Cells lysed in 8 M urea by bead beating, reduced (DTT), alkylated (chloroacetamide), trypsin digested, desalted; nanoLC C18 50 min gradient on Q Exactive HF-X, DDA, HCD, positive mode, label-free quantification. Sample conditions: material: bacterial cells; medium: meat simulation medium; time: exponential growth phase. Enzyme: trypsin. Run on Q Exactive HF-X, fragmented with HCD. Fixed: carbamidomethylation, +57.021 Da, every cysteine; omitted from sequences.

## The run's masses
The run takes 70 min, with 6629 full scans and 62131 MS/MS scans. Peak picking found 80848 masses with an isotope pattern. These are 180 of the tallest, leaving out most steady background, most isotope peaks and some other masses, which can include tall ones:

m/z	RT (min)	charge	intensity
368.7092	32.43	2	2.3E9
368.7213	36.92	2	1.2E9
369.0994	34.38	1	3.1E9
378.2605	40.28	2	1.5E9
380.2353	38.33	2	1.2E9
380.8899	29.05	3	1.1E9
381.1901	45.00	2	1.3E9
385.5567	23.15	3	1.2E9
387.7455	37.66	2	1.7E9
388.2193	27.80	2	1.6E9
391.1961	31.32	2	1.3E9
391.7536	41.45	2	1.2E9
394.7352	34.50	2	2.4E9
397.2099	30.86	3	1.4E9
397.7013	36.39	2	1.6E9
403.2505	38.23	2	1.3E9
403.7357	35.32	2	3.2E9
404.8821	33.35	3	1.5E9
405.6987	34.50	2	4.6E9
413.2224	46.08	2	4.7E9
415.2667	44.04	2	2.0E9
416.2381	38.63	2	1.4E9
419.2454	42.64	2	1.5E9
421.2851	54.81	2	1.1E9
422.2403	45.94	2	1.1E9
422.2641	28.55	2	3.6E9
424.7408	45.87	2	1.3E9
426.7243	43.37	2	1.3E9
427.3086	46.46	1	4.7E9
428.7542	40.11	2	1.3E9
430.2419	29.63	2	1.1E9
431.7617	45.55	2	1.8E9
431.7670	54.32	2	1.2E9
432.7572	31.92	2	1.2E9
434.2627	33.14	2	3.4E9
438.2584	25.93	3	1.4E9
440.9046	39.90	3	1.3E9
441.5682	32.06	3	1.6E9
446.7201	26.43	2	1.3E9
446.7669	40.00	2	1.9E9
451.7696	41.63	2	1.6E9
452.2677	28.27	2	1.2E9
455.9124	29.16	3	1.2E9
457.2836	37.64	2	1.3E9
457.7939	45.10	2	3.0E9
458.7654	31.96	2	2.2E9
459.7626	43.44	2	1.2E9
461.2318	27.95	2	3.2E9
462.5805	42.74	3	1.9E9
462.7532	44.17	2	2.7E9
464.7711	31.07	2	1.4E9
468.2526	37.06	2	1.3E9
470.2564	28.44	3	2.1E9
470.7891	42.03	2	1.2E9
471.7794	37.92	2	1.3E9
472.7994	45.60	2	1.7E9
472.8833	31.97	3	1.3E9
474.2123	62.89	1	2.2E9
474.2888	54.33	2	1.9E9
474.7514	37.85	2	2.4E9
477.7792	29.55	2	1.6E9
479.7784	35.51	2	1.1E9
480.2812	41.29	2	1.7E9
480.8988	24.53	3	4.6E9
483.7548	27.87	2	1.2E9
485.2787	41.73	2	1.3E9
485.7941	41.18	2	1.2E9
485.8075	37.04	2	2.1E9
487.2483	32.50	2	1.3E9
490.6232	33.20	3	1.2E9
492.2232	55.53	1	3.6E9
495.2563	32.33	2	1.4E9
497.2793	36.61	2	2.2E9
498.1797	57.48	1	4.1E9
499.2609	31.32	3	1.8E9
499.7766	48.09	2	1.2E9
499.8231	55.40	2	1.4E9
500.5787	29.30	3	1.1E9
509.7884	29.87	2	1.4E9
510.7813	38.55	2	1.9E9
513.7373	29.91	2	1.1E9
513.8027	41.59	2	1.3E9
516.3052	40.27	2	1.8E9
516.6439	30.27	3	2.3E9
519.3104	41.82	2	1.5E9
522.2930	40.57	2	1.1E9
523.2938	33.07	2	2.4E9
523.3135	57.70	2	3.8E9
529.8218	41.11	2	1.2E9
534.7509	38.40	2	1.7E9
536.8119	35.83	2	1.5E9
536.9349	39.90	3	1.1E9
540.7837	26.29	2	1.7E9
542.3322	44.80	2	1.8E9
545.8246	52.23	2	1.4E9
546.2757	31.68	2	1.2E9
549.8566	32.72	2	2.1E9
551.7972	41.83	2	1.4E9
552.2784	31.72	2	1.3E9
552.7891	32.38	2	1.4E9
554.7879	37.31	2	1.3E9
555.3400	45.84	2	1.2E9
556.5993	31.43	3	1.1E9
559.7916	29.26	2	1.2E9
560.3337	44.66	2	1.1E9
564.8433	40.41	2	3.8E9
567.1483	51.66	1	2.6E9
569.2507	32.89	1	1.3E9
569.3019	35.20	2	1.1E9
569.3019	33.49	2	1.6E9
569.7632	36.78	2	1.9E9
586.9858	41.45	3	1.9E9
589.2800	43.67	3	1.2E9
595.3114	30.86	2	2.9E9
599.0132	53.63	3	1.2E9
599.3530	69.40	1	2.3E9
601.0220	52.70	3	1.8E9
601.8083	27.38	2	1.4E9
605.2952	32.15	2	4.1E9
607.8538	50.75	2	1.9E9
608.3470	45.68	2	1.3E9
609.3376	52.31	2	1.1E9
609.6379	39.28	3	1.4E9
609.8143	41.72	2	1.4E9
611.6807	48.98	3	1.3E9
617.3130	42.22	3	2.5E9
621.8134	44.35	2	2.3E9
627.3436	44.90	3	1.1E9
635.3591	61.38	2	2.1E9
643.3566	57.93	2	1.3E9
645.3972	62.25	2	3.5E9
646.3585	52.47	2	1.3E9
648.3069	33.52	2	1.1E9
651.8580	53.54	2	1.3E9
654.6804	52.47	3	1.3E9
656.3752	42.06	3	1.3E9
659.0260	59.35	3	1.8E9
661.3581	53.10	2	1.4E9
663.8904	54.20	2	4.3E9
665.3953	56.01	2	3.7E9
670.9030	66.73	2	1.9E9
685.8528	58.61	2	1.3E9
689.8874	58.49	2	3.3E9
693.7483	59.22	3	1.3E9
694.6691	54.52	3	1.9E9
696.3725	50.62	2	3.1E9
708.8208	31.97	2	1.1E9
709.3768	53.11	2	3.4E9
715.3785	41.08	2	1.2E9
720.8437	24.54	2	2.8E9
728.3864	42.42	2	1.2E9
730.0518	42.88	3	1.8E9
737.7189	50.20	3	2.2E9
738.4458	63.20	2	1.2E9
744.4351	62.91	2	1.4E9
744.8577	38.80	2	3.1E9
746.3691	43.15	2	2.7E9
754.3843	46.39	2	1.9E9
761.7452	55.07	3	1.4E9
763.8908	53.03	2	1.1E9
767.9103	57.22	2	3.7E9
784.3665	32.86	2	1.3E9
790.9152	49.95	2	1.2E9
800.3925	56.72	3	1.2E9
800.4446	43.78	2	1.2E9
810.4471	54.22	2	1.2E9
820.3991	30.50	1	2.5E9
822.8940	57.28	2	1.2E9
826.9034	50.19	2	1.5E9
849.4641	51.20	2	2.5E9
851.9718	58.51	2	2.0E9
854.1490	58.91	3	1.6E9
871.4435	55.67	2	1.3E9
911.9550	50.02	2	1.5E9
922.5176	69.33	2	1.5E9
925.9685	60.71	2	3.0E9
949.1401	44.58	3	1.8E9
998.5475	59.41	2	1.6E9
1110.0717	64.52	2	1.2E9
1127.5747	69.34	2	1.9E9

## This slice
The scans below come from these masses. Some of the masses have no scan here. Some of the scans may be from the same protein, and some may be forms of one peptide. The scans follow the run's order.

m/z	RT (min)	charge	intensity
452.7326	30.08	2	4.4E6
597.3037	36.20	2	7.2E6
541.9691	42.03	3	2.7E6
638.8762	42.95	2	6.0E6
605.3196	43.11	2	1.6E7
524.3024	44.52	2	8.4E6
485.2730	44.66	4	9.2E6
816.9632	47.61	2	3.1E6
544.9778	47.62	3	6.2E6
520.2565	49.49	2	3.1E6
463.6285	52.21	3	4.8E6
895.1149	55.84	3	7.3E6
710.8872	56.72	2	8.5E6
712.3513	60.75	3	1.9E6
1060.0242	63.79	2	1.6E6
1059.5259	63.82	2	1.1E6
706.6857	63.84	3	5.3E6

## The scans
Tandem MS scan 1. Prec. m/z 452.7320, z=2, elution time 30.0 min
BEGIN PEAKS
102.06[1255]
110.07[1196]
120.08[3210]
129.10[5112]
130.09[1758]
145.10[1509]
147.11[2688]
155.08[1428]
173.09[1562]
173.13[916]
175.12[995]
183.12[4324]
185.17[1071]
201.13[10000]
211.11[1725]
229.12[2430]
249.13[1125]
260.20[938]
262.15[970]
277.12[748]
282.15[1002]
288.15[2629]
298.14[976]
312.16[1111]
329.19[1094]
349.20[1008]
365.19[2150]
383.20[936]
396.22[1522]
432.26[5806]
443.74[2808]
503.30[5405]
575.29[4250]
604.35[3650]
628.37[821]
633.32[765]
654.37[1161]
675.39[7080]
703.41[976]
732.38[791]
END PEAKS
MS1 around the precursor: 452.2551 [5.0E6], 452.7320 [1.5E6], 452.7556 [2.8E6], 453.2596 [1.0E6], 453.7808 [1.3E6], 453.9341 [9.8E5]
Fragment ions: 147.11 y1+ +K, 349.20 y3+ +AM, 575.29 y5+ +PE, 288.15 y5++, 229.12 b2+ +EV, 129.10 y1-H2O+, 130.09 y1-NH3+, 211.11 b2-H2O+, 312.16 b3-H2O+, 102.06 a1+, 201.13 a2+, 298.14 int PEA
Best match: EVTPEAMK
Reliability: 70%
From: TetR family transcriptional regulator (RAK27_01390, A0AAW9K1M7), if the peptide is right
Probable second peptide in the scan: EVATAGLSR (2+), giving 175.12 y1+, 262.15 y2+, 432.26 y4+, 503.30 y5+, 604.35 y6+, 675.39 y7+

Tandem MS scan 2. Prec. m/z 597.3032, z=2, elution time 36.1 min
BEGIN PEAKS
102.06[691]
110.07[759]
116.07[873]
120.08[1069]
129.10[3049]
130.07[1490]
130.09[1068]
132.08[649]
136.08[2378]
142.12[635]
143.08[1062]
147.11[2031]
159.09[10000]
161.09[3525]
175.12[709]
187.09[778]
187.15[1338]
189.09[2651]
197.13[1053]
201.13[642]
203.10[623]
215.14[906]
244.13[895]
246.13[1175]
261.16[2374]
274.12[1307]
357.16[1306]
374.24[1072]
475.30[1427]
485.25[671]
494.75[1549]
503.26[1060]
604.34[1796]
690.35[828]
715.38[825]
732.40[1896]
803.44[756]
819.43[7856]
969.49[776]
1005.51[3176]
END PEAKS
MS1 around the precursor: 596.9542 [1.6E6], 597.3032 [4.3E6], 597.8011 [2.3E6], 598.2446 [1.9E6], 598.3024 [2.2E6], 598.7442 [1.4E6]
Fragment ions: 147.11 y1+ +K, 261.16 y2+ +N, 374.24 y3+ +L, 475.30 y4+ +T, 604.34 y5+ +E, 732.40 y6+ +Q, 819.43 y7+ +S, 1005.51 y8+ +W, 503.26 y8++, 189.09 b2+ +TS, 129.10 y1-H2O+, 130.09 y1-NH3+, 244.13 y2-NH3+, 715.38 y6-NH3+, 494.75 y8-NH3++, 357.16 b3-H2O+, 161.09 a2+, 187.15 int TL-CO, 197.13 int TL-H2O, 215.14 int TL, 246.13 int SW-CO, 274.12 int SW, 102.06 Imm-E, 159.09 Imm-W
Best match: TSWSQETLNK
Reliability: 99%
From: SRPBCC family protein (RAK27_16010, A0AAW9K9C8)

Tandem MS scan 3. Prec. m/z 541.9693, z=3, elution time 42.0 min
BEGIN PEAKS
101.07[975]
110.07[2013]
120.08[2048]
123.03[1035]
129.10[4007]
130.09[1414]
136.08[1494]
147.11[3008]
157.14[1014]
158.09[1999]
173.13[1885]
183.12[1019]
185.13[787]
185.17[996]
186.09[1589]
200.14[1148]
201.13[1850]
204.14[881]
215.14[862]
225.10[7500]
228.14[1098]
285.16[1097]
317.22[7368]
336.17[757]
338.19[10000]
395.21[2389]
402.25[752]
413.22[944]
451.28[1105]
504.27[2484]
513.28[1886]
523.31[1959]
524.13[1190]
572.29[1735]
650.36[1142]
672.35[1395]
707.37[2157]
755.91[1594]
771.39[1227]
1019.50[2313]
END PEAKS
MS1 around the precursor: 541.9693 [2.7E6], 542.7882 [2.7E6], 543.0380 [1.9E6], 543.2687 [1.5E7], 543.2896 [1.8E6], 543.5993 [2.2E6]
Fragment ions: 147.11 y1+ +K, 650.36 y12++, 707.37 y13++ +N, 755.91 y14++ +P, 130.09 y1-NH3+
Best match: IPNDAIAVRPDLSDK
Reliability: 90%
From: Phosphate/phosphite/phosphonate ABC transporter substrate-binding protein (RAK27_02665, A0AAW9JMC6)

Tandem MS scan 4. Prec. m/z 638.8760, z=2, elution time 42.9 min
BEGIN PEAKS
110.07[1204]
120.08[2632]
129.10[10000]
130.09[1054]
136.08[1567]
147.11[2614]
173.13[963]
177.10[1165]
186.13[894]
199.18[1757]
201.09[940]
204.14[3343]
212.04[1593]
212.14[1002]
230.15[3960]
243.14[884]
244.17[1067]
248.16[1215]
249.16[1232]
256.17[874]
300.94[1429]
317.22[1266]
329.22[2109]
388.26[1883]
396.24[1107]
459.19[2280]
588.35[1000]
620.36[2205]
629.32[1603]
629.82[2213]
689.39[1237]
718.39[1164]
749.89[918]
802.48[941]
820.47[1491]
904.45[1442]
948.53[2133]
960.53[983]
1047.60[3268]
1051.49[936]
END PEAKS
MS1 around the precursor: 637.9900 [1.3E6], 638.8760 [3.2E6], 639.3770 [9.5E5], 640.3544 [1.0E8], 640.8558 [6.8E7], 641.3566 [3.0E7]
Fragment ions: 147.11 y1+ +K, 204.14 y2+ +G, 317.22 y3+ +I, 388.26 y4+ +A, 820.47 y8+, 948.53 y9+ +Q, 1047.60 y10+ +V, 588.35 y11++ +K, 230.15 b2+ +TK, 329.22 b3+ +V, 960.53 b9+, 129.10 y1-H2O+, 130.09 y1-NH3+, 186.13 y2-H2O+, 212.14 b2-H2O+, 120.08 Imm-F
Best match: TKVQDAFVAIGK
Reliability: 99%
From: Phosphate/phosphite/phosphonate ABC transporter substrate-binding protein (RAK27_02665, A0AAW9JMC6)

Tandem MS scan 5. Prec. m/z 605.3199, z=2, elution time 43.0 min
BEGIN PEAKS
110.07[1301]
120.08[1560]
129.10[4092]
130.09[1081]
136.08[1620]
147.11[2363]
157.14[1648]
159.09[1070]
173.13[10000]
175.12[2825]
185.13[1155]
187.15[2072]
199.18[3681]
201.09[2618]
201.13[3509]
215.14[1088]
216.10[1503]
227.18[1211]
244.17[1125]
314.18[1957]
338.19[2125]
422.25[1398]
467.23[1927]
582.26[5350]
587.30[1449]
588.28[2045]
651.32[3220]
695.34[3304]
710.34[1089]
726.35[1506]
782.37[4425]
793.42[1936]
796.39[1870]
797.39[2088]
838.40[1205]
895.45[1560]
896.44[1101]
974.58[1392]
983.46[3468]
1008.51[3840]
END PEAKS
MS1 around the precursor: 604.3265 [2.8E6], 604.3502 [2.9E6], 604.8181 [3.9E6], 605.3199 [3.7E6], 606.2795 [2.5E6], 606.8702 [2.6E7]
Fragment ions: 175.12 y1+ +R, 726.35 y6+, 797.39 y7+ +A, 983.46 y9+ +DA, 227.18 b2+ +LL, 199.18 a2+, 120.08 Imm-F
Best match: LLDAASTEFSR
Reliability: 80%
Not ruled out: SLSQEELFQK via the M+1 peak (prob. 5%)
The fragments do not clearly separate these candidates.
From: TetR family transcriptional regulator (RAK27_01390, A0AAW9K1M7), if the peptide is right

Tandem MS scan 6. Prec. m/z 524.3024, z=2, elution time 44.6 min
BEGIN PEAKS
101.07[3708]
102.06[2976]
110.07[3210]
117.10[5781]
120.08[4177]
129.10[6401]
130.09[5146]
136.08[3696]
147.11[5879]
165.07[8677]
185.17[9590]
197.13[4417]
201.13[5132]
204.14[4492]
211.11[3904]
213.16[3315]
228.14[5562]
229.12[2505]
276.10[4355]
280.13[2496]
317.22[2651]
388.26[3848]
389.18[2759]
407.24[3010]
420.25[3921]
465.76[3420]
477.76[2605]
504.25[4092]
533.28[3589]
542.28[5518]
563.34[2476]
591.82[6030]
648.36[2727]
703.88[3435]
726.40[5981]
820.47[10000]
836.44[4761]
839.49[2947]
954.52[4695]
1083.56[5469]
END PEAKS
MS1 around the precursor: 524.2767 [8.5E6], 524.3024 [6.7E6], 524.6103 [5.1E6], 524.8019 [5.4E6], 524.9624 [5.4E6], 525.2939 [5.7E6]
Against scan 4, this peptide measures about 229.15 Da lighter. Shared peaks include that scan's y1+, y2+, y3+, y4+ and y8+.
Fragment ions: 147.11 y1+ +K, 204.14 y2+ +G, 317.22 y3+ +I, 388.26 y4+ +A, 820.47 y8+, 228.14 b2+ +VQ, 129.10 y1-H2O+, 130.09 y1-NH3+, 465.76 y9-H2O++, 211.11 b2-NH3+, 101.07 Imm-Q, 120.08 Imm-F
Best match: VQDAFVAIGK
Reliability: 99%
From: Phosphate/phosphite/phosphonate ABC transporter substrate-binding protein (RAK27_02665, A0AAW9JMC6)

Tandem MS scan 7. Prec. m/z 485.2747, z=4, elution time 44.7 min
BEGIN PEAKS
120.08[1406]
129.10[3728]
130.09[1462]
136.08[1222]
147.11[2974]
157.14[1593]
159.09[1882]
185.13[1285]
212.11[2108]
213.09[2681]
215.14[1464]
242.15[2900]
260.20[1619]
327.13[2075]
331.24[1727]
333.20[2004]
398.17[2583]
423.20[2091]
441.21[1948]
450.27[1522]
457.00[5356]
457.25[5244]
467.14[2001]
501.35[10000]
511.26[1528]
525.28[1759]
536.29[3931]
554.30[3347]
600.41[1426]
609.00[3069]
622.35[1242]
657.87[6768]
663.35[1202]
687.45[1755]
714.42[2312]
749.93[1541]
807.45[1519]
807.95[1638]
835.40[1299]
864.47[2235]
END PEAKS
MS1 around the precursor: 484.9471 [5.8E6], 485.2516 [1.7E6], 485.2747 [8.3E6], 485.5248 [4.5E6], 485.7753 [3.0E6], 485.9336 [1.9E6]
Relative to scan 3, this peptide measures about 314.18 Da heavier. The peaks in common include that scan's y1+. Shifted by that mass, divided by the ion's charge: that scan's y12++ to 807.45 (y14++ here), y13++ to 864.47 (y15++ here).
Fragment ions: 147.11 y1+ +K, 333.20 y2+ +W, 663.35 y5+ +SDK, 622.35 y10++, 657.87 y11++ +A, 714.42 y12++ +I, 749.93 y13++ +A, 807.45 y14++ +D, 864.47 y15++ +N, 609.00 y16+++ +P, 457.00 y16++++, 511.26 b5+, 129.10 y1-H2O+, 130.09 y1-NH3+, 327.13 int PND, 398.17 int PNDA, 159.09 Imm-W, 457.25 y16++++ M+1, 807.95 y14++ M+1
Best match: IPNDAIAVRPDLSDKWK
Reliability: 99%
From: Phosphate/phosphite/phosphonate ABC transporter substrate-binding protein (RAK27_02665, A0AAW9JMC6)
Probable second peptide in the scan: TTHTIPDSVGIALK (3+), giving 260.20 y2+, 331.24 y3+, 501.35 y5+, 554.30 b5+, 600.41 y6+, 687.45 y7+

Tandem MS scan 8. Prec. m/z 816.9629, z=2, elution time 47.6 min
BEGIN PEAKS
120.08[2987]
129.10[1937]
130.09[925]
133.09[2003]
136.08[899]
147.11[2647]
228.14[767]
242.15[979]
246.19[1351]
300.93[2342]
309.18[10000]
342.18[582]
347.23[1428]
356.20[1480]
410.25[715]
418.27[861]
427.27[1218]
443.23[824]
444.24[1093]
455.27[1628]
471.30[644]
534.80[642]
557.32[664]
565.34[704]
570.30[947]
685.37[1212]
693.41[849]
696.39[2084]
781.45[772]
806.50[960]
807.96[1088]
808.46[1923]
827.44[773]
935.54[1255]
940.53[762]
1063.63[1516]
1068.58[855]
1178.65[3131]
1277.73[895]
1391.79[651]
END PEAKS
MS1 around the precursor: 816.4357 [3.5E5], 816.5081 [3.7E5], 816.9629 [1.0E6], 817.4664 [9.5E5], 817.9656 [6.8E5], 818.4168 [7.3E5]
Fragment ions: 147.11 y1+ +K, 246.19 y2+ +V, 347.23 y3+ +T, 418.27 y4+ +A, 565.34 y5+ +F, 693.41 y6+ +Q, 806.50 y7+ +I, 935.54 y8+ +E, 1063.63 y9+ +K, 1178.65 y10+ +D, 1277.73 y11+ +V, 1391.79 y12+ +N, 696.39 y12++, 781.45 y14++ +GI, 242.15 b3+ +AGI, 356.20 b4+ +N, 455.27 b5+ +V, 570.30 b6+ +D, 827.44 b8+ +KE, 940.53 b9+ +I, 1068.58 b10+ +Q, 534.80 b10++, 129.10 y1-H2O+, 130.09 y1-NH3+, 685.37 b13-H2O++, 807.96 precursor-H2O++, 808.46 precursor-NH3++, 228.14 int IN, 120.08 Imm-F
Best match: AGINVDKEIQFATVK
Reliability: 99%
From: Phosphate/phosphite/phosphonate ABC transporter substrate-binding protein (RAK27_02665, A0AAW9JMC6)

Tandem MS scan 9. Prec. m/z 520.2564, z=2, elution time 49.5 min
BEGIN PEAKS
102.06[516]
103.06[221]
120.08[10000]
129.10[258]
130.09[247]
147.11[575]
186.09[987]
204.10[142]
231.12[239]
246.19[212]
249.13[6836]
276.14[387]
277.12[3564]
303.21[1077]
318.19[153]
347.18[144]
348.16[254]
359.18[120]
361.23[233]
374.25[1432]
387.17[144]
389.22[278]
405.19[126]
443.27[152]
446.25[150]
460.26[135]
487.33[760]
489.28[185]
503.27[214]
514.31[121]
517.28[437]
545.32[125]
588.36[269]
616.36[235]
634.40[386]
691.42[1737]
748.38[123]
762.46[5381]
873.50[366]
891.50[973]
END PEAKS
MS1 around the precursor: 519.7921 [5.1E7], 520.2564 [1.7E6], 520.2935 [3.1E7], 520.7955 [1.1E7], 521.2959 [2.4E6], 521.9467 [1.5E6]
Fragment ions: -
Best match: unknown

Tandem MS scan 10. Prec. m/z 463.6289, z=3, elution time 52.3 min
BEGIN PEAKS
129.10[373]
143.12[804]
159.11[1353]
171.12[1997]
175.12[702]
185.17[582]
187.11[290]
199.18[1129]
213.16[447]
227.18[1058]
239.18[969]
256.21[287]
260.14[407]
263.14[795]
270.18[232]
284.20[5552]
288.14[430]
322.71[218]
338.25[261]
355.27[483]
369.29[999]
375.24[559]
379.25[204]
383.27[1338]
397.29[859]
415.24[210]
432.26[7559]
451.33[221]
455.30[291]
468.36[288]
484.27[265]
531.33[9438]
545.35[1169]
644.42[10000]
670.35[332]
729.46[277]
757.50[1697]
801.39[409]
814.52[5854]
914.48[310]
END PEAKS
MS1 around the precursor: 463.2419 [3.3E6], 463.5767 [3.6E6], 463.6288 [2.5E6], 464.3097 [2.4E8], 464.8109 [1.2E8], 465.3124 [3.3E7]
Fragment ions: 729.46 y7+, 644.42 y12++
Best match: TGLLFKPALTSLK
Reliability: 60%
From: SRPBCC family protein (RAK27_16010, A0AAW9K9C8), if the peptide is right

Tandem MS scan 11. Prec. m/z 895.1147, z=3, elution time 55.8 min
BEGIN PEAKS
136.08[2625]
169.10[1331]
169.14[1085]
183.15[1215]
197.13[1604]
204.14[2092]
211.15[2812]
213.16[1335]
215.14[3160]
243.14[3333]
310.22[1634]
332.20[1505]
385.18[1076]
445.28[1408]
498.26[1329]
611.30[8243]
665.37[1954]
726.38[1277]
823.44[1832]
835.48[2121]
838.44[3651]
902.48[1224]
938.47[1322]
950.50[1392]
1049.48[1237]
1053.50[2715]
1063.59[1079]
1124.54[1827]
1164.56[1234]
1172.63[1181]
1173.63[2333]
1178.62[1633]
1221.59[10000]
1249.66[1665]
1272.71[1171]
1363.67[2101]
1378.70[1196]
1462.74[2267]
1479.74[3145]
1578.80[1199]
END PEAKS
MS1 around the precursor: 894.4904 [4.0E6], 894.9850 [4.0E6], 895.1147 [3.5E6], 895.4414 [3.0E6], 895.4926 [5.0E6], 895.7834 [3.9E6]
Fragment ions: 823.44 y7+, 938.47 y8+ +D, 1053.50 y9+ +D, 1124.54 y10+ +A, 1221.59 y11+ +P, 611.30 y11++, 1164.56 y21++, 243.14 b2+ +EL, 1363.67 b12+, 1462.74 b13+ +V, 215.14 a2+, 169.10 int PA, 169.14 int VP-CO, 197.13 int VP, 213.16 int IV, 136.08 Imm-Y
Best match: ELISSLYAHEGYVPADDSSFDIVR
Reliability: 90%
From: Phosphate/phosphite/phosphonate ABC transporter substrate-binding protein (RAK27_02665, A0AAW9JMC6)
Probable second peptide in the scan: IPVTEADLDGLGYLQGK (2+), giving 204.14 y2+, 211.15 b2+, 310.22 b3+, 332.20 y3+, 445.28 y4+, 665.37 y6+, 726.38 b7+, 835.48 y8+, 950.50 y9+, 1063.59 y10+, 1178.62 y11+, 1249.66 y12+, 1378.70 y13+

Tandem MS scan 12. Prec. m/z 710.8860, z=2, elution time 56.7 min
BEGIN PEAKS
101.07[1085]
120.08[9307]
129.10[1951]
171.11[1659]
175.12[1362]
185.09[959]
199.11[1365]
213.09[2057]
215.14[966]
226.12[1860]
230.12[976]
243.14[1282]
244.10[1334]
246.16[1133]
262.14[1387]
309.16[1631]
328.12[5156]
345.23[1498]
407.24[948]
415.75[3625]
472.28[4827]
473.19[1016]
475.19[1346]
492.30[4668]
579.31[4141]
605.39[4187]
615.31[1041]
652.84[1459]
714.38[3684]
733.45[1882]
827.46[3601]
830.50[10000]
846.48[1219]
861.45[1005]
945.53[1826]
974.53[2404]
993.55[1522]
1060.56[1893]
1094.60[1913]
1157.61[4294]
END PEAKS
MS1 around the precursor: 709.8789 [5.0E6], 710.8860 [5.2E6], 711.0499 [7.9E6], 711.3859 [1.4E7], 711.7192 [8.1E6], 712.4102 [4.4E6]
Fragment ions: 262.14 y2+ +DK, 472.28 y4+ +PI, 846.48 y7+ +FNL, 993.55 y8+ +F, 1094.60 y9+ +T, 199.11 b2+ +PT, 129.10 y1-H2O+, 309.16 b3-H2O+, 171.11 a2+, 101.07 Imm-Q, 120.08 Imm-F
Best match: PTQTFFNLPIDK
Reliability: 99%
From: TetR family transcriptional regulator (RAK27_01390, A0AAW9K1M7)

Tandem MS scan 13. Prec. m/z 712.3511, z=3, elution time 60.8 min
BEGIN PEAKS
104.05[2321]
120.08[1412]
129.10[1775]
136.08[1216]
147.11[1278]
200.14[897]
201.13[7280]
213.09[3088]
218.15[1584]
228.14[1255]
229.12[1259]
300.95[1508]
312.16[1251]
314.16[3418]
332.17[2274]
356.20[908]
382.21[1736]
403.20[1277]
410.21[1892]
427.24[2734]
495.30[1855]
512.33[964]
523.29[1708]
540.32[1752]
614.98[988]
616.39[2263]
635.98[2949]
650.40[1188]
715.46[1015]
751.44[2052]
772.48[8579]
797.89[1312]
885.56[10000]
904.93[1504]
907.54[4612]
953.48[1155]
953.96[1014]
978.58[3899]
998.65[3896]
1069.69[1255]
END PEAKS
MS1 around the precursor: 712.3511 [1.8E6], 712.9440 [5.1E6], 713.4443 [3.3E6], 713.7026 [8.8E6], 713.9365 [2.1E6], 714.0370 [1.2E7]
Fragment ions: 147.11 y1+ +K, 218.15 y2+ +A, 797.89 y13++, 904.93 y15++ +DV, 635.98 y16+++ +P, 229.12 b2+ +DL, 129.10 y1-H2O+, 200.14 y2-H2O+, 201.13 a2+, 312.16 int PDV, 104.05 Imm-M, 120.08 Imm-F, 136.08 Imm-Y
Best match: DLPDVFDKLDAM[Oxidation]YFTEAK via the M+1 peak
Reliability: 90%
From: Phosphate/phosphite/phosphonate ABC transporter substrate-binding protein (RAK27_02665, A0AAW9JMC6)

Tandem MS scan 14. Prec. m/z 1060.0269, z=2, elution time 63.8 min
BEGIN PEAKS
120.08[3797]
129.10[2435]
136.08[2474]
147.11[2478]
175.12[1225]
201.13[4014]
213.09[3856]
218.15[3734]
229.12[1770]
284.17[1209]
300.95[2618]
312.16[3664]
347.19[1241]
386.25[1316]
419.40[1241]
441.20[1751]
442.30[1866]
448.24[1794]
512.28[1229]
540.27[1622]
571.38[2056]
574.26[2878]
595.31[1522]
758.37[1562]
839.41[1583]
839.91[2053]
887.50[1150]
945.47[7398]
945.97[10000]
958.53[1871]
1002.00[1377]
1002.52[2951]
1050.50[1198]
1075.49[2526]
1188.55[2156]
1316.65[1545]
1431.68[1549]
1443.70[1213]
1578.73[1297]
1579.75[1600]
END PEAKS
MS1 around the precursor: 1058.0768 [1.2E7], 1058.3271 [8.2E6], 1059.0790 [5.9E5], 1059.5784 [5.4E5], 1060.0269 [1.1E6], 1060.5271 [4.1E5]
Fragment ions: 147.11 y1+ +K, 218.15 y2+ +A, 347.19 y3+ +E, 448.24 y4+ +T, 595.31 y5+ +F, 758.37 y6+ +Y, 1075.49 y9+ +DAM, 1188.55 y10+ +L, 1316.65 y11+ +K, 1431.68 y12+ +D, 1578.73 y13+ +F, 839.41 y14++ +V, 945.47 y16++ +PD, 1002.00 y17++ +L, 229.12 b2+ +DL, 441.20 b4+ +PD, 540.27 b5+ +V, 129.10 y1-H2O+, 201.13 a2+, 512.28 a5+, 1050.50 precursor-H2O++, 574.26 int PDVFD, 120.08 Imm-F, 136.08 Imm-Y, 839.91 y14++ M+1, 945.97 y16++ M+1
Best match: DLPDVFDKLDAMYFTEAK via the M+1 peak
Reliability: 99%
From: Phosphate/phosphite/phosphonate ABC transporter substrate-binding protein (RAK27_02665, A0AAW9JMC6)

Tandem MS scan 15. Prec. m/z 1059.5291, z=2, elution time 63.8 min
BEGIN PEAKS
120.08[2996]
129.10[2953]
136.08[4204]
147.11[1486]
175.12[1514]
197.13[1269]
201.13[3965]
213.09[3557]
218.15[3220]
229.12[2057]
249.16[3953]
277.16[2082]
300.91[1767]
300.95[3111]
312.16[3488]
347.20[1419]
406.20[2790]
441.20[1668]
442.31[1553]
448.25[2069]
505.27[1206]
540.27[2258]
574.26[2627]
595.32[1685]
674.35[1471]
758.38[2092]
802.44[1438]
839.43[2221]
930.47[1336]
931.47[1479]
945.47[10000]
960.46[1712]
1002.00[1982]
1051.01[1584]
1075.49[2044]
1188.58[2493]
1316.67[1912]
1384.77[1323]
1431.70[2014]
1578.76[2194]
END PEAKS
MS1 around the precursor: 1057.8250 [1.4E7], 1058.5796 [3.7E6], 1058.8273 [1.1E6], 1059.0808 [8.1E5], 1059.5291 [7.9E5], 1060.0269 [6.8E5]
Fragment ions: 147.11 y1+ +K, 218.15 y2+ +A, 347.20 y3+ +E, 448.25 y4+ +T, 595.32 y5+ +F, 758.38 y6+ +Y, 960.46 y8+ +AM, 1075.49 y9+ +D, 1188.58 y10+ +L, 1316.67 y11+ +K, 1431.70 y12+ +D, 1578.76 y13+ +F, 839.43 y14++ +V, 945.47 y16++ +PD, 1002.00 y17++ +L, 229.12 b2+ +DL, 441.20 b4+ +PD, 540.27 b5+ +V, 930.47 b8+ +FDK, 129.10 y1-H2O+, 201.13 a2+, 1051.01 precursor-NH3++, 213.09 int PD, 312.16 int PDV, 574.26 int PDVFD, 120.08 Imm-F, 136.08 Imm-Y, 931.47 b8+ M+1
Best match: DLPDVFDKLDAMYFTEAK
Reliability: 99%
From: Phosphate/phosphite/phosphonate ABC transporter substrate-binding protein (RAK27_02665, A0AAW9JMC6)

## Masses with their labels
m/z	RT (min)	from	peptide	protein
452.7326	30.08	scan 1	EVTPEAMK (uncertain)	TetR family transcriptional regulator (A0AAW9K1M7), if the peptide is right
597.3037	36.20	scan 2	TSWSQETLNK	SRPBCC family protein (A0AAW9K9C8)
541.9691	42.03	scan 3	IPNDAIAVRPDLSDK	Phosphate/phosphite/phosphonate ABC transporter substrate-binding protein (A0AAW9JMC6)
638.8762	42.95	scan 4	TKVQDAFVAIGK	Phosphate/phosphite/phosphonate ABC transporter substrate-binding protein (A0AAW9JMC6)
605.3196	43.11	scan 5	LLDAASTEFSR (uncertain)	TetR family transcriptional regulator (A0AAW9K1M7), if the peptide is right
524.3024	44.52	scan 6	VQDAFVAIGK	Phosphate/phosphite/phosphonate ABC transporter substrate-binding protein (A0AAW9JMC6)
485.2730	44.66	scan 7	IPNDAIAVRPDLSDKWK	Phosphate/phosphite/phosphonate ABC transporter substrate-binding protein (A0AAW9JMC6)
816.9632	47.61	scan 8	AGINVDKEIQFATVK	Phosphate/phosphite/phosphonate ABC transporter substrate-binding protein (A0AAW9JMC6)
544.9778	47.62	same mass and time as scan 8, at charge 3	AGINVDKEIQFATVK	Phosphate/phosphite/phosphonate ABC transporter substrate-binding protein (A0AAW9JMC6)
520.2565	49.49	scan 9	unknown	-
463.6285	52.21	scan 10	TGLLFKPALTSLK (uncertain)	SRPBCC family protein (A0AAW9K9C8), if the peptide is right
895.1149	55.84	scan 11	ELISSLYAHEGYVPADDSSFDIVR	Phosphate/phosphite/phosphonate ABC transporter substrate-binding protein (A0AAW9JMC6)
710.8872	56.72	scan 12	PTQTFFNLPIDK	TetR family transcriptional regulator (A0AAW9K1M7)
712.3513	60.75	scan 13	DLPDVFDKLDAM[Oxidation]YFTEAK via the M+1 peak	Phosphate/phosphite/phosphonate ABC transporter substrate-binding protein (A0AAW9JMC6)
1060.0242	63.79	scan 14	DLPDVFDKLDAMYFTEAK via the M+1 peak	Phosphate/phosphite/phosphonate ABC transporter substrate-binding protein (A0AAW9JMC6)
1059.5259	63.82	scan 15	DLPDVFDKLDAMYFTEAK	Phosphate/phosphite/phosphonate ABC transporter substrate-binding protein (A0AAW9JMC6)
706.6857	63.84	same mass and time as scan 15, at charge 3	DLPDVFDKLDAMYFTEAK	Phosphate/phosphite/phosphonate ABC transporter substrate-binding protein (A0AAW9JMC6)

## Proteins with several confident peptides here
- Scans 3, 4, 6, 7, 8, 11, 13, 14 and 15: 7 peptides of Phosphate/phosphite/phosphonate ABC transporter substrate-binding protein (RAK27_02665, A0AAW9JMC6). These scans cover residues 182-196, 226-272 and 278-301 of its 309 residues.